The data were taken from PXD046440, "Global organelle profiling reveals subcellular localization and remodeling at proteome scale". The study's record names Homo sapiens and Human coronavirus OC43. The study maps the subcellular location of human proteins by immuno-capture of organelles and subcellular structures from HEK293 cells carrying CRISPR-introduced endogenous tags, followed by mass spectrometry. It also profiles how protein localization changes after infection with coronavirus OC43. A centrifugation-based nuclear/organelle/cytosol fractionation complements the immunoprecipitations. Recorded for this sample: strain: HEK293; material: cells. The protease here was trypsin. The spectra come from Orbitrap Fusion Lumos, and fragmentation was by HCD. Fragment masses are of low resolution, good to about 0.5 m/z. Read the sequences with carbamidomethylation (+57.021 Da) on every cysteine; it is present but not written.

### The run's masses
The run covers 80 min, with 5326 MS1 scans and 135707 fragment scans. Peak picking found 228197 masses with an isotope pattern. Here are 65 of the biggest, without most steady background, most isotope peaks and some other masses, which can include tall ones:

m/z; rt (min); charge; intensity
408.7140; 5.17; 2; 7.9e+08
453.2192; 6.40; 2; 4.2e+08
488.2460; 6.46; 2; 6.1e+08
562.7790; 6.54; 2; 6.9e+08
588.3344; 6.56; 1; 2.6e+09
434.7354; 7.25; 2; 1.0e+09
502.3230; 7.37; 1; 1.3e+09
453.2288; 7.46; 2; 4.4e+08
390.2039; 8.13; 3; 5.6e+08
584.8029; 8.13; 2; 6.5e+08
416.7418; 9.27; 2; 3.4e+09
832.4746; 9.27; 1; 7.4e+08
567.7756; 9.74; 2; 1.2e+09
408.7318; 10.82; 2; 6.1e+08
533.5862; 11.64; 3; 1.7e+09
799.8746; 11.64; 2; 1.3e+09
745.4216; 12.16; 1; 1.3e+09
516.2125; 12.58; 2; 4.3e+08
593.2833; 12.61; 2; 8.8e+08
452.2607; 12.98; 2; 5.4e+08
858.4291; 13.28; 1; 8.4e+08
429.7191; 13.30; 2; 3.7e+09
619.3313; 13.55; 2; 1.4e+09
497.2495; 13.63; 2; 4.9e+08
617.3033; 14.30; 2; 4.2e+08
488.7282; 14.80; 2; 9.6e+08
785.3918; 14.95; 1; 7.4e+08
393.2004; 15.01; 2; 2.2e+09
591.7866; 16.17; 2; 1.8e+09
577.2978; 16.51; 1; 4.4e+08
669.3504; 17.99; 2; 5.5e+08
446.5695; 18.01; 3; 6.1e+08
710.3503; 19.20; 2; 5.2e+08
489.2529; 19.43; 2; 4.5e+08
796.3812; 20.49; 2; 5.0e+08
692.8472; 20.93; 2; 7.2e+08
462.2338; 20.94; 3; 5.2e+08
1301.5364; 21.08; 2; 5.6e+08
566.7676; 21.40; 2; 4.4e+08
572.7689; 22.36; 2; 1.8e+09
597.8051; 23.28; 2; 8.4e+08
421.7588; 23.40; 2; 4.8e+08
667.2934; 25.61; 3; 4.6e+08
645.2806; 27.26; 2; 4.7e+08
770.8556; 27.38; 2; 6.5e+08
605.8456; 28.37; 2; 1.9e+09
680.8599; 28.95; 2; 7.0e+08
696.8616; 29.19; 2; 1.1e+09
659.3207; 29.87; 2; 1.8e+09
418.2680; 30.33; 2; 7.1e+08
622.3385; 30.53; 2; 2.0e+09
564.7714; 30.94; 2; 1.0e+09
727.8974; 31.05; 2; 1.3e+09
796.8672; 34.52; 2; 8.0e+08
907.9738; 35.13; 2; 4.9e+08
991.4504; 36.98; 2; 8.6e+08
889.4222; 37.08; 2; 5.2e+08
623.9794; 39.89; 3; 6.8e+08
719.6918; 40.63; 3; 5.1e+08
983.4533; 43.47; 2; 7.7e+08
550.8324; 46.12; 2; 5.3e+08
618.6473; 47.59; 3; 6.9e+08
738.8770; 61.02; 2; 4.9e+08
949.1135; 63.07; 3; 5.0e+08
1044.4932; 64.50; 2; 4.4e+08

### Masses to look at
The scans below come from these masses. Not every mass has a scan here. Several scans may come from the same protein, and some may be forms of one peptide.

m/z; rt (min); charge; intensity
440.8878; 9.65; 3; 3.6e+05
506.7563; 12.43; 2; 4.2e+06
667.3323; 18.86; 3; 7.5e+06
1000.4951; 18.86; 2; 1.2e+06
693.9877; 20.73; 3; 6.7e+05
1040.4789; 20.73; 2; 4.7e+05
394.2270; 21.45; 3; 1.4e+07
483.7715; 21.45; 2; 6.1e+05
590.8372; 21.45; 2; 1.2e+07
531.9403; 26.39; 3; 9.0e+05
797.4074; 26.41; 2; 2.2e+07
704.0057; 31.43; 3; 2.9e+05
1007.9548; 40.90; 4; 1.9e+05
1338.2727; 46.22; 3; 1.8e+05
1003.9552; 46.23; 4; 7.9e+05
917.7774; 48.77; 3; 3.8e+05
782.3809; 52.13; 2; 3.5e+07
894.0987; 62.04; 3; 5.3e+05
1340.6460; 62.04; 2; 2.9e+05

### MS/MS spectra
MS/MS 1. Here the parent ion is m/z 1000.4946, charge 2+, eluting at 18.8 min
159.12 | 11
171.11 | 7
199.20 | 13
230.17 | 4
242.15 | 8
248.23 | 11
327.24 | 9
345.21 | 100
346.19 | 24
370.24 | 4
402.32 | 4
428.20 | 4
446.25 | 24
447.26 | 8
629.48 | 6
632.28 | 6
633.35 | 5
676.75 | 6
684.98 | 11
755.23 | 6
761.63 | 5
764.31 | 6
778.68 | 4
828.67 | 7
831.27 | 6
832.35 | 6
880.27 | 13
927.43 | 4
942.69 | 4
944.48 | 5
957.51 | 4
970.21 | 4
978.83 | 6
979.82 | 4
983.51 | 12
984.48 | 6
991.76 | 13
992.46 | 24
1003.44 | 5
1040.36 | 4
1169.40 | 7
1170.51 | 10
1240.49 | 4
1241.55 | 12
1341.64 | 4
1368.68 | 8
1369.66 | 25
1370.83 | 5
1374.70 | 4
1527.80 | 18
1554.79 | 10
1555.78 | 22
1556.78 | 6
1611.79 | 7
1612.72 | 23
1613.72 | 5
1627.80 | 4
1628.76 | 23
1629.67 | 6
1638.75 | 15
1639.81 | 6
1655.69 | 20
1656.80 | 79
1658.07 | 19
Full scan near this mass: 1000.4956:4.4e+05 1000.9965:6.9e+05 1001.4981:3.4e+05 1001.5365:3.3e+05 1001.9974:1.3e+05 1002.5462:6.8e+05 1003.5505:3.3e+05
Interpreted peaks: 248.23 -> y_2 +TK, 345.21 -> y_3 +P, 446.25 -> y_4 +T, 632.28 -> y_5 +W, 831.27 -> y_7 +AQ, 880.27 -> y_14²⁺, 242.15 -> b_2 +LQ, 370.24 -> b_3 +Q, 755.23 -> b_6 +QEQ, 1040.36 -> b_8 +RE, 1169.40 -> b_9 +E, 1240.49 -> b_10 +A, 1368.68 -> b_11 +Q, 684.98 -> b_11²⁺, 1554.79 -> b_12 +W, 1655.69 -> b_13 +T, 230.17 -> y_2-H2O, 327.24 -> y_3-H2O, 428.20 -> y_4-H2O, 1612.72 -> y_13-H2O, 1638.75 -> b_13-NH3, 1627.80 -> a_13, 991.76 -> precursor-H2O²⁺, 992.46 -> precursor-NH3²⁺, 159.12 -> imm(W), 447.26 -> y_4 iso1, 1639.81 -> b_13-NH3 iso1
First choice: LQQQEQREEAQWTPTK
Estimated probability: 99%
Competing matches: nothing close
Source protein: Centrosomal protein of 170 kDa (CEP170, Q5SW79)

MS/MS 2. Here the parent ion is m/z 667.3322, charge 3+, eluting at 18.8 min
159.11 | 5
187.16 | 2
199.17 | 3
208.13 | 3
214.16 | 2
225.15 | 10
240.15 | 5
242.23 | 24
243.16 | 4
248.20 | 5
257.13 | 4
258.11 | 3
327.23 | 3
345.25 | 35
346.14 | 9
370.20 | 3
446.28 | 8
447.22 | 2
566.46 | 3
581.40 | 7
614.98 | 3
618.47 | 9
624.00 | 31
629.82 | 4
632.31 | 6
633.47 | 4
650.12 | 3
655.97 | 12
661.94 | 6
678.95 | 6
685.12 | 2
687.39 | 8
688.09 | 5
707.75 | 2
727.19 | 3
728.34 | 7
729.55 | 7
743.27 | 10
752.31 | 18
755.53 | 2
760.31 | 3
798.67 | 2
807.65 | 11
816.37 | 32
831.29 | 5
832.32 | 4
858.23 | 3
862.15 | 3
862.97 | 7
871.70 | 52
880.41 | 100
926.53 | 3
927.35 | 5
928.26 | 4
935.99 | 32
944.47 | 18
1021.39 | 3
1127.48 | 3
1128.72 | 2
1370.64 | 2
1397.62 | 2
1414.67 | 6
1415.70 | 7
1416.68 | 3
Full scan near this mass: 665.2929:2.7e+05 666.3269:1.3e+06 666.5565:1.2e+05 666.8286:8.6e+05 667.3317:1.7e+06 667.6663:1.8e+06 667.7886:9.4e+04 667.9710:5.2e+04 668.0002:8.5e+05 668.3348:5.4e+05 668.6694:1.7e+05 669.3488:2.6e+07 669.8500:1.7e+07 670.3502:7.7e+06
Same neutral mass as scan 1, at another charge and at about the same time. Recurring here: that scan's b_3, b_6, b_11²⁺, y_2, y_3, y_4, y_5 and y_14²⁺.
Interpreted peaks: 248.20 -> y_2 +TK, 345.25 -> y_3 +P, 446.28 -> y_4 +T, 632.31 -> y_5 +W, 760.31 -> y_6 +Q, 687.39 -> y_11²⁺, 752.31 -> y_12²⁺ +E, 816.37 -> y_13²⁺ +Q, 880.41 -> y_14²⁺ +Q, 242.23 -> b_2 +LQ, 370.20 -> b_3 +Q, 755.53 -> b_6 +QEQ, 685.12 -> b_11²⁺, 327.23 -> y_3-H2O, 225.15 -> b_2-NH3, 214.16 -> a_2, 159.11 -> imm(W), 447.22 -> y_4 iso1
First choice: LQQQEQREEAQWTPTK
Estimated probability: 99%
Competing matches: nothing close
Source protein: Centrosomal protein of 170 kDa (CEP170, Q5SW79)

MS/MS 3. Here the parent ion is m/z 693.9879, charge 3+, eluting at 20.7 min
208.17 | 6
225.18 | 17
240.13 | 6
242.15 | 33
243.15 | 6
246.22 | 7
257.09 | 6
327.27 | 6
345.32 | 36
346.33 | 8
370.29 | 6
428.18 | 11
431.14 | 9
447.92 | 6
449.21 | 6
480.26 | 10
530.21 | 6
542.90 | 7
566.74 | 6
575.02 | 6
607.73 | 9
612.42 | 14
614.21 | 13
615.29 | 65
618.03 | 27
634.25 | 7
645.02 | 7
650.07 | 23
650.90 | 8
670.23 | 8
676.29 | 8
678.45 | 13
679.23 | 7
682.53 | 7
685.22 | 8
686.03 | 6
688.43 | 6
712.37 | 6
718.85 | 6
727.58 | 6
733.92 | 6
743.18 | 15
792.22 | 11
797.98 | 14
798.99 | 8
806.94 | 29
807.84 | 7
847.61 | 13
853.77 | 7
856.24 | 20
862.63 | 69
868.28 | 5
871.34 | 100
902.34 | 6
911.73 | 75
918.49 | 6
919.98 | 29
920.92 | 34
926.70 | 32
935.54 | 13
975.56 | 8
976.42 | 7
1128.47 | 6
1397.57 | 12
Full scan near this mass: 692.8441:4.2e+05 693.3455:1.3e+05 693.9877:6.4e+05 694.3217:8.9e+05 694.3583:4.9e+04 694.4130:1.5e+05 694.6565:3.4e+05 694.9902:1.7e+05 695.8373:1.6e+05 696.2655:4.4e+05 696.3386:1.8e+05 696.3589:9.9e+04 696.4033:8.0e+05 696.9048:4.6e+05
Compared with scan 2, the neutral mass is about 79.97 Da heavier. The peaks in common include that scan's b_2, b_3, b_11²⁺ and y_3. Shifted by that mass, divided by the ion's charge: scan 2's y_5 to 712.37, y_12²⁺ to 792.22, y_13²⁺ to 856.24, y_14²⁺ to 919.98.
Interpreted peaks: 345.32 -> y_3 +PTK, 712.37 -> y_5 +WT(+79.97), 792.22 -> y_12²⁺, 856.24 -> y_13²⁺ +Q, 919.98 -> y_14²⁺ +Q, 242.15 -> b_2 +LQ, 370.29 -> b_3 +Q, 685.22 -> b_11²⁺, 327.27 -> y_3-H2O, 678.45 -> y_11-H3PO4²⁺, 743.18 -> y_12-H3PO4²⁺, 806.94 -> y_13-H3PO4²⁺, 871.34 -> y_14-H3PO4²⁺, 225.18 -> b_2-NH3, 480.26 -> b_4-H2O, 868.28 -> b_14-H3PO4²⁺, 918.49 -> b_15-H3PO4²⁺, 911.73 -> y_7 or b_7
First choice: LQQQEQREEAQWT(+79.97)PTK
Estimated probability: 95%
Competing matches: nothing close
Source protein: Centrosomal protein of 170 kDa (CEP170, Q5SW79)

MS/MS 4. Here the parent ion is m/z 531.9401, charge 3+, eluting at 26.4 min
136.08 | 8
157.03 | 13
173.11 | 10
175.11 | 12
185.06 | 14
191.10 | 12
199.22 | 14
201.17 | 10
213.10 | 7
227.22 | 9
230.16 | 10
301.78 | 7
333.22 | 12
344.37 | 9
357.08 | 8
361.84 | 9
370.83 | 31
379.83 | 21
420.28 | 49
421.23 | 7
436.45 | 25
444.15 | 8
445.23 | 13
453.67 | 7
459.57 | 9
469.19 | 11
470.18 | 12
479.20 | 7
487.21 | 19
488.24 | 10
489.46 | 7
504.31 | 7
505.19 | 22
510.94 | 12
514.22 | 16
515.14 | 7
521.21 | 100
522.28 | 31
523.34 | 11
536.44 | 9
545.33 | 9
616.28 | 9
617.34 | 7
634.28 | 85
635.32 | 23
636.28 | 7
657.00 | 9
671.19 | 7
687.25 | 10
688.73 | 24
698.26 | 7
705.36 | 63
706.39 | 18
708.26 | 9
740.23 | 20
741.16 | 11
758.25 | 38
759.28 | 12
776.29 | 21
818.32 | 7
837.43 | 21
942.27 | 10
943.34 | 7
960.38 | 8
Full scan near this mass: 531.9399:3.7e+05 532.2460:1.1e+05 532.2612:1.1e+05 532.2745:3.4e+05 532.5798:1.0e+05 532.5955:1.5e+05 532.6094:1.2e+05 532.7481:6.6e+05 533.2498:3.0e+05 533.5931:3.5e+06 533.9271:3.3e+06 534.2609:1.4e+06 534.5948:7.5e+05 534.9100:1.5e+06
Interpreted peaks: 175.11 -> y_1 +R, 333.22 -> y_3 +AS, 420.28 -> y_4 +S, 521.21 -> y_5 +T, 634.28 -> y_6 +L, 705.36 -> y_7 +A, 818.32 -> y_8 +L, 453.67 -> y_9²⁺ +S, 545.33 -> y_11²⁺ +PS, 230.16 -> b_2 +QT, 505.19 -> b_5 +SST, 776.29 -> b_8 +PSS, 445.23 -> b_9²⁺ +L, 960.38 -> b_10 +A, 157.03 -> y_1-H2O, 616.28 -> y_6-H2O, 444.15 -> y_9-H2O²⁺, 536.44 -> y_11-H2O²⁺, 213.10 -> b_2-NH3, 487.21 -> b_5-H2O, 671.19 -> b_7-H2O, 758.25 -> b_8-H2O, 379.83 -> b_8-H2O²⁺, 421.23 -> y_4 iso1, 522.28 -> y_5 iso1, 635.32 -> y_6 iso1, 706.39 -> y_7 iso1, 759.28 -> b_8-H2O iso1
First choice: QTSSTPSSLALTSASR
Estimated probability: 99%
Competing matches: nothing close
Source protein: Centrosomal protein of 170 kDa (CEP170, Q5SW79)

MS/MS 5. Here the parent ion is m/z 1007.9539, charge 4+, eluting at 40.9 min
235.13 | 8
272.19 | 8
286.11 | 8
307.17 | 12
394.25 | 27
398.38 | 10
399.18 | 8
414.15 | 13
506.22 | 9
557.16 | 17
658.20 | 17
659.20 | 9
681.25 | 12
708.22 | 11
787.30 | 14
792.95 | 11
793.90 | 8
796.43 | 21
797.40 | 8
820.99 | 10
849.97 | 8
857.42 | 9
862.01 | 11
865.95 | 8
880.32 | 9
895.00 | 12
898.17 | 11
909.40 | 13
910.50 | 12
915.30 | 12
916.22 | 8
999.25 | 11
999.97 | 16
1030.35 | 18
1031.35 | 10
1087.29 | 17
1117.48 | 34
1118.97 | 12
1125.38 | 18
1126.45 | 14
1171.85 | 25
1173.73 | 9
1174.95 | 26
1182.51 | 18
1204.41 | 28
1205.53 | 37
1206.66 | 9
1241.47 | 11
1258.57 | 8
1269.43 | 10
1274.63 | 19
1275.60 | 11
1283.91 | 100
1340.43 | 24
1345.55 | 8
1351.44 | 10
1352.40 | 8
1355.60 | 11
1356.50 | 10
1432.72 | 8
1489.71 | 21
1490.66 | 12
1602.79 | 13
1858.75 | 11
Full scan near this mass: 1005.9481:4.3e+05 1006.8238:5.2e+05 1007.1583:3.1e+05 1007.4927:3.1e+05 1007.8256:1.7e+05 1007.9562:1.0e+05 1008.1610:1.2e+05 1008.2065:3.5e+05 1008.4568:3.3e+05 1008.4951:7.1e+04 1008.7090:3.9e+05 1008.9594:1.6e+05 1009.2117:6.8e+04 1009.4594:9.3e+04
Interpreted peaks: 307.17 -> y_2 +CK, 557.16 -> y_4 +YS, 658.20 -> y_5 +T, 787.30 -> y_6 +E, 915.30 -> y_7 +Q, 1030.35 -> y_8 +D, 1117.48 -> y_9 +S, 1204.41 -> y_10 +S, 1351.44 -> y_11 +M(+15.99), 681.25 -> b_6, 796.43 -> b_7 +D, 909.40 -> b_8 +L, 506.22 -> b_9²⁺ +T, 1355.60 -> b_12 +DDD, 792.95 -> b_14²⁺ +QT, 880.32 -> b_16²⁺ +SS, 1125.38 -> b_21²⁺, 1182.51 -> b_22²⁺ +I, 394.25 -> y_3 or y_6²⁺, 1205.53 -> y_33-H2O³⁺ or y_33-NH3³⁺, 659.20 -> y_5 iso1, 797.40 -> b_7 iso1, 916.22 -> y_7 iso1, 1031.35 -> y_8 iso1, 1352.40 -> y_11 iso1, 1356.50 -> b_12 iso1
First choice: IRQPSVDLTDDDQTSSVPHSAISDIM(+15.99)SSDQETYSCK
Estimated probability: 99%
Competing matches: nothing close
Source protein: Centrosomal protein of 170 kDa (CEP170, Q5SW79)

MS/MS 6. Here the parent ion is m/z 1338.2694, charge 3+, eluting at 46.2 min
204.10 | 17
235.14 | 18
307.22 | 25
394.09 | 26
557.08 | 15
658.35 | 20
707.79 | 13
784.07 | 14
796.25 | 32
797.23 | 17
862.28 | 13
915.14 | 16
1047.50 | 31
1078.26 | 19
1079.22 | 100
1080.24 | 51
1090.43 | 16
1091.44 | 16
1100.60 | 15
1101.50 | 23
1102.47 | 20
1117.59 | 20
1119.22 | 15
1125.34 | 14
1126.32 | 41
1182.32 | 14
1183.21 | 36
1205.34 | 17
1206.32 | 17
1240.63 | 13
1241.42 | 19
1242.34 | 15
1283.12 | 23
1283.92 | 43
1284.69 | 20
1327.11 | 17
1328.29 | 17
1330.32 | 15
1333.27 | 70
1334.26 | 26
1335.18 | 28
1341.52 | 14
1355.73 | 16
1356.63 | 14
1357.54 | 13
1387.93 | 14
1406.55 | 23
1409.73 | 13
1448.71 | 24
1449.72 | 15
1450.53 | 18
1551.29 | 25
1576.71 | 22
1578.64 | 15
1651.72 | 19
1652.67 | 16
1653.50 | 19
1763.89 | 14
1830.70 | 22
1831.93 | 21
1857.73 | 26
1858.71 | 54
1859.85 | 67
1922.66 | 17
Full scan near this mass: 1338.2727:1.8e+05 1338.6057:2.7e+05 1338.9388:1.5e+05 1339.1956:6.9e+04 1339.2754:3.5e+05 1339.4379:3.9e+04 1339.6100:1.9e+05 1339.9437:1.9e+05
Against scan 5, this peptide measures about 16.00 Da lighter. The peaks in common include scan 5's b_7, b_12, b_22²⁺, y_2, y_4, y_5 and y_7.
Interpreted peaks: 307.22 -> y_2 +CK, 394.09 -> y_3 +S, 557.08 -> y_4 +Y, 658.35 -> y_5 +T, 915.14 -> y_7 +QE, 1763.89 -> y_15, 1078.26 -> y_19²⁺, 796.25 -> b_7, 1240.63 -> b_11, 1355.73 -> b_12 +D, 1857.73 -> b_17, 1090.43 -> b_20²⁺ +PHS, 1182.32 -> b_22²⁺ +AI, 1283.12 -> b_24²⁺ +SD, 1119.22 -> b_31³⁺ or y_20-H2O²⁺, 1125.34 -> b_10 or b_21²⁺, 1448.71 -> b_27²⁺ or y_12, 797.23 -> b_7 iso1, 1356.63 -> b_12 iso1
First choice: IRQPSVDLTDDDQTSSVPHSAISDIMSSDQETYSCK
Estimated probability: 90%
Competing matches: nothing close
Source protein: Centrosomal protein of 170 kDa (CEP170, Q5SW79)

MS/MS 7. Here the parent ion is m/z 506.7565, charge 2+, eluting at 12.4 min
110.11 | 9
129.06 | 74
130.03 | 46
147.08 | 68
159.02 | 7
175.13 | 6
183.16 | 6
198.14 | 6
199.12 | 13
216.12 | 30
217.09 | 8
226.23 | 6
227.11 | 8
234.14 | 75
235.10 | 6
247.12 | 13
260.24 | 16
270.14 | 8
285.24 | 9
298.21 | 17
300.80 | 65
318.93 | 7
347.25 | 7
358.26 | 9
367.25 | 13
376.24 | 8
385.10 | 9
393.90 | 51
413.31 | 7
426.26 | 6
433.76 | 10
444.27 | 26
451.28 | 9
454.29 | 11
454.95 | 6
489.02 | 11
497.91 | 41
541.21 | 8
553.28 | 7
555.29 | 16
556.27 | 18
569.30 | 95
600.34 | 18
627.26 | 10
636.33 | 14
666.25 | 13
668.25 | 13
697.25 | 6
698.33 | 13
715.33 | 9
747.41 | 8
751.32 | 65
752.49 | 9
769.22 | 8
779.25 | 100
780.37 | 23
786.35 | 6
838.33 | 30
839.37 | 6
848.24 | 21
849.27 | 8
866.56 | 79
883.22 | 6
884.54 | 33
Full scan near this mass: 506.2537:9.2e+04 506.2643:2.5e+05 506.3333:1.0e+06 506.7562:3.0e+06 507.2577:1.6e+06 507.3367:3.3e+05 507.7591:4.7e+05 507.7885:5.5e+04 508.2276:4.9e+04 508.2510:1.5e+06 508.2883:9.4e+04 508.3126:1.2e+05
Interpreted peaks: 147.08 -> y_1 +K, 234.14 -> y_2 +S, 347.25 -> y_3 +L, 444.27 -> y_4 +P, 600.34 -> y_5 +R, 300.80 -> y_5²⁺, 715.33 -> y_6 +D, 358.26 -> y_6²⁺, 786.35 -> y_7 +A, 393.90 -> y_7²⁺, 451.28 -> y_8²⁺ +D, 227.11 -> b_2 +(-17.03)-QD, 298.21 -> b_3 +A, 413.31 -> b_4 +D, 569.30 -> b_5 +R, 285.24 -> b_5²⁺, 666.25 -> b_6 +P, 779.25 -> b_7 +L, 866.56 -> b_8 +S, 129.06 -> y_1-H2O, 216.12 -> y_2-H2O, 426.26 -> y_4-H2O, 697.25 -> y_6-H2O, 698.33 -> y_6-NH3, 848.24 -> b_8-H2O, 199.12 -> a_2, 270.14 -> a_3, 497.91 -> precursor-H2O²⁺, 780.37 -> b_7 iso1, 849.27 -> b_8-H2O iso1
First choice: (-17.03)-QDADRPLSK
Estimated probability: 99%
Competing matches: nothing close
Source protein: Centrosomal protein of 170 kDa (CEP170, Q5SW79)

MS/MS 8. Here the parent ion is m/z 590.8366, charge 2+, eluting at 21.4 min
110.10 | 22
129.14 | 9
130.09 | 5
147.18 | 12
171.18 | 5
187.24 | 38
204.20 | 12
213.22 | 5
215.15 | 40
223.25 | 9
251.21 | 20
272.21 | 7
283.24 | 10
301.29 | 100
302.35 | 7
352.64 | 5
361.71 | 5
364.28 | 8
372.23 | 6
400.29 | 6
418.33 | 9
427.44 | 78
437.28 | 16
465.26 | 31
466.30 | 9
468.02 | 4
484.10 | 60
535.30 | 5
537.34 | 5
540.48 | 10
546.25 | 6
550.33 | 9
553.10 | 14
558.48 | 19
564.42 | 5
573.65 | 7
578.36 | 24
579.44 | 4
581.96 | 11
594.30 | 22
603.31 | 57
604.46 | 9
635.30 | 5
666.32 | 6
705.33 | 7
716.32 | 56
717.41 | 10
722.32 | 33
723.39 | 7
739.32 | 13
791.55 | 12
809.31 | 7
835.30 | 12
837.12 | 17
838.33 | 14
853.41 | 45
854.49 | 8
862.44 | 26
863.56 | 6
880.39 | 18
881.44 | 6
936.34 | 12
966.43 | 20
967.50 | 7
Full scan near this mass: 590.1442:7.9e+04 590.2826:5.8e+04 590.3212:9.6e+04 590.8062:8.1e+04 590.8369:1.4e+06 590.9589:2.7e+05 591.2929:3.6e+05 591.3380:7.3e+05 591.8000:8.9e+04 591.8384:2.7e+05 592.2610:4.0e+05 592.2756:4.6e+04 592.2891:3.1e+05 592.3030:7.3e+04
Interpreted peaks: 147.18 -> y_1 +K, 204.20 -> y_2 +G, 301.29 -> y_3 +P, 372.23 -> y_4 +A, 546.25 -> y_6 +SS, 603.31 -> y_7 +G, 716.32 -> y_8 +L, 853.41 -> y_9 +H, 427.44 -> y_9²⁺, 966.43 -> y_10 +L, 484.10 -> y_10²⁺, 540.48 -> y_11²⁺ +L, 215.15 -> b_2 +TL, 465.26 -> b_4 +LH, 578.36 -> b_5 +L, 635.30 -> b_6 +G, 722.32 -> b_7 +S, 809.31 -> b_8 +S, 880.39 -> b_9 +A, 129.14 -> y_1-H2O, 283.24 -> y_3-H2O, 791.55 -> b_8-H2O, 862.44 -> b_9-H2O, 187.24 -> a_2, 437.28 -> a_4, 550.33 -> a_5, 581.96 -> precursor-H2O²⁺, 110.10 -> imm(H), 466.30 -> b_4 iso1, 579.44 -> b_5 iso1, 604.46 -> y_7 iso1, 717.41 -> y_8 iso1, 723.39 -> b_7 iso1, 854.49 -> y_9 iso1, 863.56 -> b_9-H2O iso1, 881.44 -> b_9 iso1, 967.50 -> y_10 iso1
First choice: TLLHLGSSAPGK
Estimated probability: 99%
Competing matches: nothing close
Source protein: Centrosomal protein of 170 kDa (CEP170, Q5SW79)

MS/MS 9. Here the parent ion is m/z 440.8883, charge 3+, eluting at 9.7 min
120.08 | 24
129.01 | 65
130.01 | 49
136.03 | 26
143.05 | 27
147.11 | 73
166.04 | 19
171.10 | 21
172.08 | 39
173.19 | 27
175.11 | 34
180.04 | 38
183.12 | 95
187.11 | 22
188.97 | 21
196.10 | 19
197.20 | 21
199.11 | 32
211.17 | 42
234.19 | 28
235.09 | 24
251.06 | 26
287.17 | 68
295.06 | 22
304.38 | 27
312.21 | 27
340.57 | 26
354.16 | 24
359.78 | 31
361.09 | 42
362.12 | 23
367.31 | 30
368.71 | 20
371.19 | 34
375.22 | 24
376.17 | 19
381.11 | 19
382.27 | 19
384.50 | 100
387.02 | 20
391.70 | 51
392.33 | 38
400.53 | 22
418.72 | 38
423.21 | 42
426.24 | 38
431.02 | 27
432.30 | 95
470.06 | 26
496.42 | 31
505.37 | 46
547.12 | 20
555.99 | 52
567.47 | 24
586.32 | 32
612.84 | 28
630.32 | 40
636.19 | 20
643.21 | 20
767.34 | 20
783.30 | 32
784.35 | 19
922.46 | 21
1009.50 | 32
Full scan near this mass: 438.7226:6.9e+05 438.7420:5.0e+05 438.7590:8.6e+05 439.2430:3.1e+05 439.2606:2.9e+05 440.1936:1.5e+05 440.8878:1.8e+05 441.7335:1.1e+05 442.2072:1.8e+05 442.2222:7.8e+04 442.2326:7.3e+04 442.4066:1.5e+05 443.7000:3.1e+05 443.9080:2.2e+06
Interpreted peaks: 147.11 -> y_1 +K, 234.19 -> y_2 +S, 371.19 -> y_3 +H, 304.38 -> y_5²⁺ +HV, 368.71 -> y_6²⁺ +E, 922.46 -> y_8 +AD, 1009.50 -> y_9 +S, 505.37 -> y_9²⁺, 555.99 -> y_10²⁺ +T, 211.17 -> b_2 +PL, 312.21 -> b_3 +T, 392.33 -> b_11³⁺, 354.16 -> y_3-NH3, 183.12 -> a_2, 426.24 -> y_7²⁺ or b_8²⁺, 470.06 -> y_4 or b_5
First choice: PLTSADEHVHSK
Estimated probability: 99%
Competing matches: nothing close
Source protein: Centrosomal protein of 170 kDa (CEP170, Q5SW79)

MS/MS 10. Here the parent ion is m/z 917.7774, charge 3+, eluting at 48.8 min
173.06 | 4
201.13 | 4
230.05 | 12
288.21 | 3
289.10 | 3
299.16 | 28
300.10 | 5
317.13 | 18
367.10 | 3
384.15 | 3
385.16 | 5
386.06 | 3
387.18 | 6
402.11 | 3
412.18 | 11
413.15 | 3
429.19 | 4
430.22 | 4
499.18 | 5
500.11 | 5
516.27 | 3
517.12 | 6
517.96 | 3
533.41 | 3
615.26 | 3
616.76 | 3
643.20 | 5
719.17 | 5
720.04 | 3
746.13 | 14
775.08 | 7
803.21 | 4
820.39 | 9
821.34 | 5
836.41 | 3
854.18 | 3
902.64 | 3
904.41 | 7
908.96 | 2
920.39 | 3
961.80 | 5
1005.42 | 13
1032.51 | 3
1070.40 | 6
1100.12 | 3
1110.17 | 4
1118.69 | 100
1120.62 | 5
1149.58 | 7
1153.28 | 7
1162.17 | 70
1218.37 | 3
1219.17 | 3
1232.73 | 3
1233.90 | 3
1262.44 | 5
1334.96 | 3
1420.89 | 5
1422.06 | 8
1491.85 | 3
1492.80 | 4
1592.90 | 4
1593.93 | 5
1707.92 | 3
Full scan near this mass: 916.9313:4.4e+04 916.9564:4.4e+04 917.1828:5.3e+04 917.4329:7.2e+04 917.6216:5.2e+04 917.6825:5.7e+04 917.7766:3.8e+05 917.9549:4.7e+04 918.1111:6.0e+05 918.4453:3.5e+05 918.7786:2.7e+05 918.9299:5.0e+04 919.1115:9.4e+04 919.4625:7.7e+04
Interpreted peaks: 533.41 -> y_4, 820.39 -> y_7 +TGE, 1032.51 -> y_9 +LV, 1232.73 -> y_11 +IS, 1420.89 -> y_13 +ST, 1491.85 -> y_14 +A, 1592.90 -> y_15 +T, 1707.92 -> y_16 +D, 961.80 -> y_18²⁺ +DV, 1005.42 -> y_19²⁺ +S, 1218.37 -> y_23²⁺, 230.05 -> b_2 +DN, 317.13 -> b_3 +S, 430.22 -> b_4 +I, 517.12 -> b_5 +S, 516.27 -> y_4-NH3, 299.16 -> b_3-H2O, 412.18 -> b_4-H2O, 499.18 -> b_5-H2O, 289.10 -> a_3, 746.13 -> y_21³⁺ or y_14²⁺, 517.96 -> b_5 iso1, 821.34 -> y_7 iso1
First choice: DNSISPESDVDTASTISLVTGETERK
Estimated probability: 99%
Competing matches: nothing close
Source protein: Centrosomal protein of 170 kDa (CEP170, Q5SW79)

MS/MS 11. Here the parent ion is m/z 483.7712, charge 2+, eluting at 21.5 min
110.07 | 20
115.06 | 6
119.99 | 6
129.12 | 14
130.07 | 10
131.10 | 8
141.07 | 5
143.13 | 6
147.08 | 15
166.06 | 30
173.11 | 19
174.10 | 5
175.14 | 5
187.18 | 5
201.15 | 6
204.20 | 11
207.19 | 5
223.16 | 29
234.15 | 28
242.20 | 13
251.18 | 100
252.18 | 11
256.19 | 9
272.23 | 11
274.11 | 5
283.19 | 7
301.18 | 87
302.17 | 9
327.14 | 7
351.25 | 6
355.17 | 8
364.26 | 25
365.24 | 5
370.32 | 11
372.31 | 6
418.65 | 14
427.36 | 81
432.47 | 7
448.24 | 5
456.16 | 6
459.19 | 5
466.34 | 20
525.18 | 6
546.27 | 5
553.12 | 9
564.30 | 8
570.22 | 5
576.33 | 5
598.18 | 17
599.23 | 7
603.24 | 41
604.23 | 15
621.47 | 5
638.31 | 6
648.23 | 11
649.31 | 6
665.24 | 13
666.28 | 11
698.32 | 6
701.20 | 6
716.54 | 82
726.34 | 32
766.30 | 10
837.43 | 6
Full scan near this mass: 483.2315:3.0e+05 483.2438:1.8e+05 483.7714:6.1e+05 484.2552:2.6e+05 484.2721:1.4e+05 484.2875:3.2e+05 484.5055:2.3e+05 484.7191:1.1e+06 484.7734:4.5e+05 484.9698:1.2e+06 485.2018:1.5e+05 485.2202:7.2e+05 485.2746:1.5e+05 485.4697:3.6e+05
Against scan 8, the neutral mass is about 214.13 Da lighter. The two peak together, so the shorter may have broken off the longer in the ion source. Shared peaks include that scan's y_1, y_2, y_3, y_4, y_6, y_7, y_8 and y_9²⁺. Shifted by that mass: that scan's b_4 to 251.18 (b_2 here), b_5 to 364.26 (b_3 here).
Interpreted peaks: 147.08 -> y_1 +K, 204.20 -> y_2 +G, 301.18 -> y_3 +P, 372.31 -> y_4 +A, 459.19 -> y_5 +S, 546.27 -> y_6 +S, 603.24 -> y_7 +G, 716.54 -> y_8 +L, 427.36 -> y_9²⁺ +H, 251.18 -> b_2 +LH, 364.26 -> b_3 +L, 129.12 -> y_1-H2O, 187.18 -> y_2-NH3, 283.19 -> y_3-H2O, 355.17 -> y_4-NH3, 698.32 -> y_8-H2O, 648.23 -> b_7-H2O, 223.16 -> a_2, 110.07 -> imm(H), 365.24 -> b_3 iso1, 604.23 -> y_7 iso1, 649.31 -> b_7-H2O iso1
First choice: LHLGSSAPGK
Estimated probability: 99%
Competing matches: nothing close
Source protein: Centrosomal protein of 170 kDa (CEP170, Q5SW79)

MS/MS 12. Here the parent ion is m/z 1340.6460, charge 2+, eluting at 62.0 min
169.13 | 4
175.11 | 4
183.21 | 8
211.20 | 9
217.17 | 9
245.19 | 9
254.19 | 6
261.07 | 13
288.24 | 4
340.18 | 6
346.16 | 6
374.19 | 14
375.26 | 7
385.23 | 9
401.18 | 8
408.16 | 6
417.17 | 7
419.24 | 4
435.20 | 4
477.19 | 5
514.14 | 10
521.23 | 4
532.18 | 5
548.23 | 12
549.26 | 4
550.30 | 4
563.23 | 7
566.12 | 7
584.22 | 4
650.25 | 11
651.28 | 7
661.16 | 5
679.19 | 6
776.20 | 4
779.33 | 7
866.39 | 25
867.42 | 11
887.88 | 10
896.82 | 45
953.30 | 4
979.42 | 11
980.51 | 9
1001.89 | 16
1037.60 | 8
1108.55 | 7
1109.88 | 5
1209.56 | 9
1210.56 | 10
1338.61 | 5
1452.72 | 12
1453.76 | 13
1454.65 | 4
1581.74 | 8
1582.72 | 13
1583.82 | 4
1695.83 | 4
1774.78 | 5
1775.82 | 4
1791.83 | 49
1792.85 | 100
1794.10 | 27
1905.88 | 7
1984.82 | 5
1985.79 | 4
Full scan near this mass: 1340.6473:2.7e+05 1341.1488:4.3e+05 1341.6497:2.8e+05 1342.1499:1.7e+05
Interpreted peaks: 175.11 -> y_1 +R, 375.26 -> y_3 +TV, 563.23 -> y_5 +GM, 650.25 -> y_6 +S, 779.33 -> y_7 +E, 866.39 -> y_8 +S, 979.42 -> y_9 +I, 1108.55 -> y_10 +E, 1209.56 -> y_11 +T, 1338.61 -> y_12 +E, 1452.72 -> y_13 +N, 1581.74 -> y_14 +E, 1791.83 -> y_16 +PL, 896.82 -> y_16²⁺, 1001.89 -> y_18²⁺ +PL, 245.19 -> b_2 +IM, 374.19 -> b_3 +E, 521.23 -> b_4 +F, 679.19 -> b_6 +SA, 1774.78 -> y_16-NH3, 1210.56 -> b_11-H2O, 1453.76 -> b_13-H2O, 217.17 -> a_2, 346.16 -> a_3, 887.88 -> y_16-H2O²⁺ or y_16-NH3²⁺, 867.42 -> y_8 iso1, 980.51 -> y_9 iso1, 1775.82 -> y_16-NH3 iso1
First choice: IMEFSAPLPLENETEISESGMTVR
Estimated probability: 99%
Competing matches: nothing close
Source protein: Centrosomal protein of 170 kDa (CEP170, Q5SW79)

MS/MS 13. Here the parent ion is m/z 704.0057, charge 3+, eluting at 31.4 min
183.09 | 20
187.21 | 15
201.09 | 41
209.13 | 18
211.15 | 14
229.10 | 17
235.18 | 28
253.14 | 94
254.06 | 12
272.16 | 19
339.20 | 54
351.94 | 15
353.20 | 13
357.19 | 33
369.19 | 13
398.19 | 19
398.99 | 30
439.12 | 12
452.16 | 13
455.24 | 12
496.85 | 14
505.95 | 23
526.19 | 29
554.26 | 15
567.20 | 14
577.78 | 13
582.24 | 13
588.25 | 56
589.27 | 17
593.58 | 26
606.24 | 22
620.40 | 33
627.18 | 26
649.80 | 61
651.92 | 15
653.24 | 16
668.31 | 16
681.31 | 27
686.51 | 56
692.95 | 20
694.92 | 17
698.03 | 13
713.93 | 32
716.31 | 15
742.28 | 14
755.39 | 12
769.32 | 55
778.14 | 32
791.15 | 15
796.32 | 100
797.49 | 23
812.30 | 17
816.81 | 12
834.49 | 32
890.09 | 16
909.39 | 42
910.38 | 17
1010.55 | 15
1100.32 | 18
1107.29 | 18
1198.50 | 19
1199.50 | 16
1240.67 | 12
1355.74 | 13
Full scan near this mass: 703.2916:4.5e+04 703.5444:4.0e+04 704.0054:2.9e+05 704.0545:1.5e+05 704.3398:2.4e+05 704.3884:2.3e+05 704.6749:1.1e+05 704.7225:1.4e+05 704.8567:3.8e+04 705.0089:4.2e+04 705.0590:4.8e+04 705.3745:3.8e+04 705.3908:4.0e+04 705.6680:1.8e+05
Compared with scan 5, the neutral mass is about 1918.79 Da lighter. The peaks in common include that scan's b_6, b_7, b_8 and b_9²⁺.
Interpreted peaks: 253.14 -> y_2 +PH, 439.12 -> y_4 +SV, 526.19 -> y_5 +S, 627.18 -> y_6 +T, 755.39 -> y_7 +Q, 1100.32 -> y_10 +DDD, 398.19 -> b_3 +IRQ, 582.24 -> b_5 +PS, 681.31 -> b_6 +V, 796.32 -> b_7 +D, 909.39 -> b_8 +L, 455.24 -> b_8²⁺, 1010.55 -> b_9 +T, 505.95 -> b_9²⁺, 1240.67 -> b_11 +DD, 742.28 -> b_13²⁺ +DQ, 496.85 -> b_9-H2O²⁺, 554.26 -> a_5 or b_10-H2O²⁺, 698.03 -> precursor-H2O³⁺, 797.49 -> b_7 iso1, 910.38 -> b_8 iso1
First choice: IRQPSVDLTDDDQTSSVPH
Estimated probability: 99%
Competing matches: nothing close
Source protein: Centrosomal protein of 170 kDa (CEP170, Q5SW79)

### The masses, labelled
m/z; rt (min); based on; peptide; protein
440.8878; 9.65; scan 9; PLTSADEHVHSK; CEP170
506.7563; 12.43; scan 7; (-17.03)-QDADRPLSK; CEP170
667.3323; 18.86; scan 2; LQQQEQREEAQWTPTK; CEP170
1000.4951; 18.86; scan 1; LQQQEQREEAQWTPTK; CEP170
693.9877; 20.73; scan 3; LQQQEQREEAQWT(+79.97)PTK; CEP170
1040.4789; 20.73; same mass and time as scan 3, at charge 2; LQQQEQREEAQWT(+79.97)PTK; CEP170
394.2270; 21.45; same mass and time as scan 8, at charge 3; TLLHLGSSAPGK; CEP170
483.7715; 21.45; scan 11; LHLGSSAPGK; CEP170
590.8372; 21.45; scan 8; TLLHLGSSAPGK; CEP170
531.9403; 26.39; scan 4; QTSSTPSSLALTSASR; CEP170
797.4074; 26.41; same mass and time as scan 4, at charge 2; QTSSTPSSLALTSASR; CEP170
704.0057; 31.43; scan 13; IRQPSVDLTDDDQTSSVPH; CEP170
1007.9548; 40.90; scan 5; IRQPSVDLTDDDQTSSVPHSAISDIM(+15.99)SSDQETYSCK; CEP170
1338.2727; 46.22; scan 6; IRQPSVDLTDDDQTSSVPHSAISDIMSSDQETYSCK; CEP170
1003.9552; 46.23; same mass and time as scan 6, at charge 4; IRQPSVDLTDDDQTSSVPHSAISDIMSSDQETYSCK; CEP170
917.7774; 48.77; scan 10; DNSISPESDVDTASTISLVTGETERK; CEP170
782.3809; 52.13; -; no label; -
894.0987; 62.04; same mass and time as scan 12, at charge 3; IMEFSAPLPLENETEISESGMTVR; CEP170
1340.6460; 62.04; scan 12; IMEFSAPLPLENETEISESGMTVR; CEP170

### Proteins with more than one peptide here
- Scans 1, 2, 3, 4, 5, 6, 7, 8, 9, 10, 11, 12 and 13: 10 peptides of Centrosomal protein of 170 kDa (CEP170, Q5SW79). These scans cover residues 603-626, 692-700, 718-729, 748-763, 859-874, 926-951, 1015-1050 and 1056-1067 of its 1584 residues.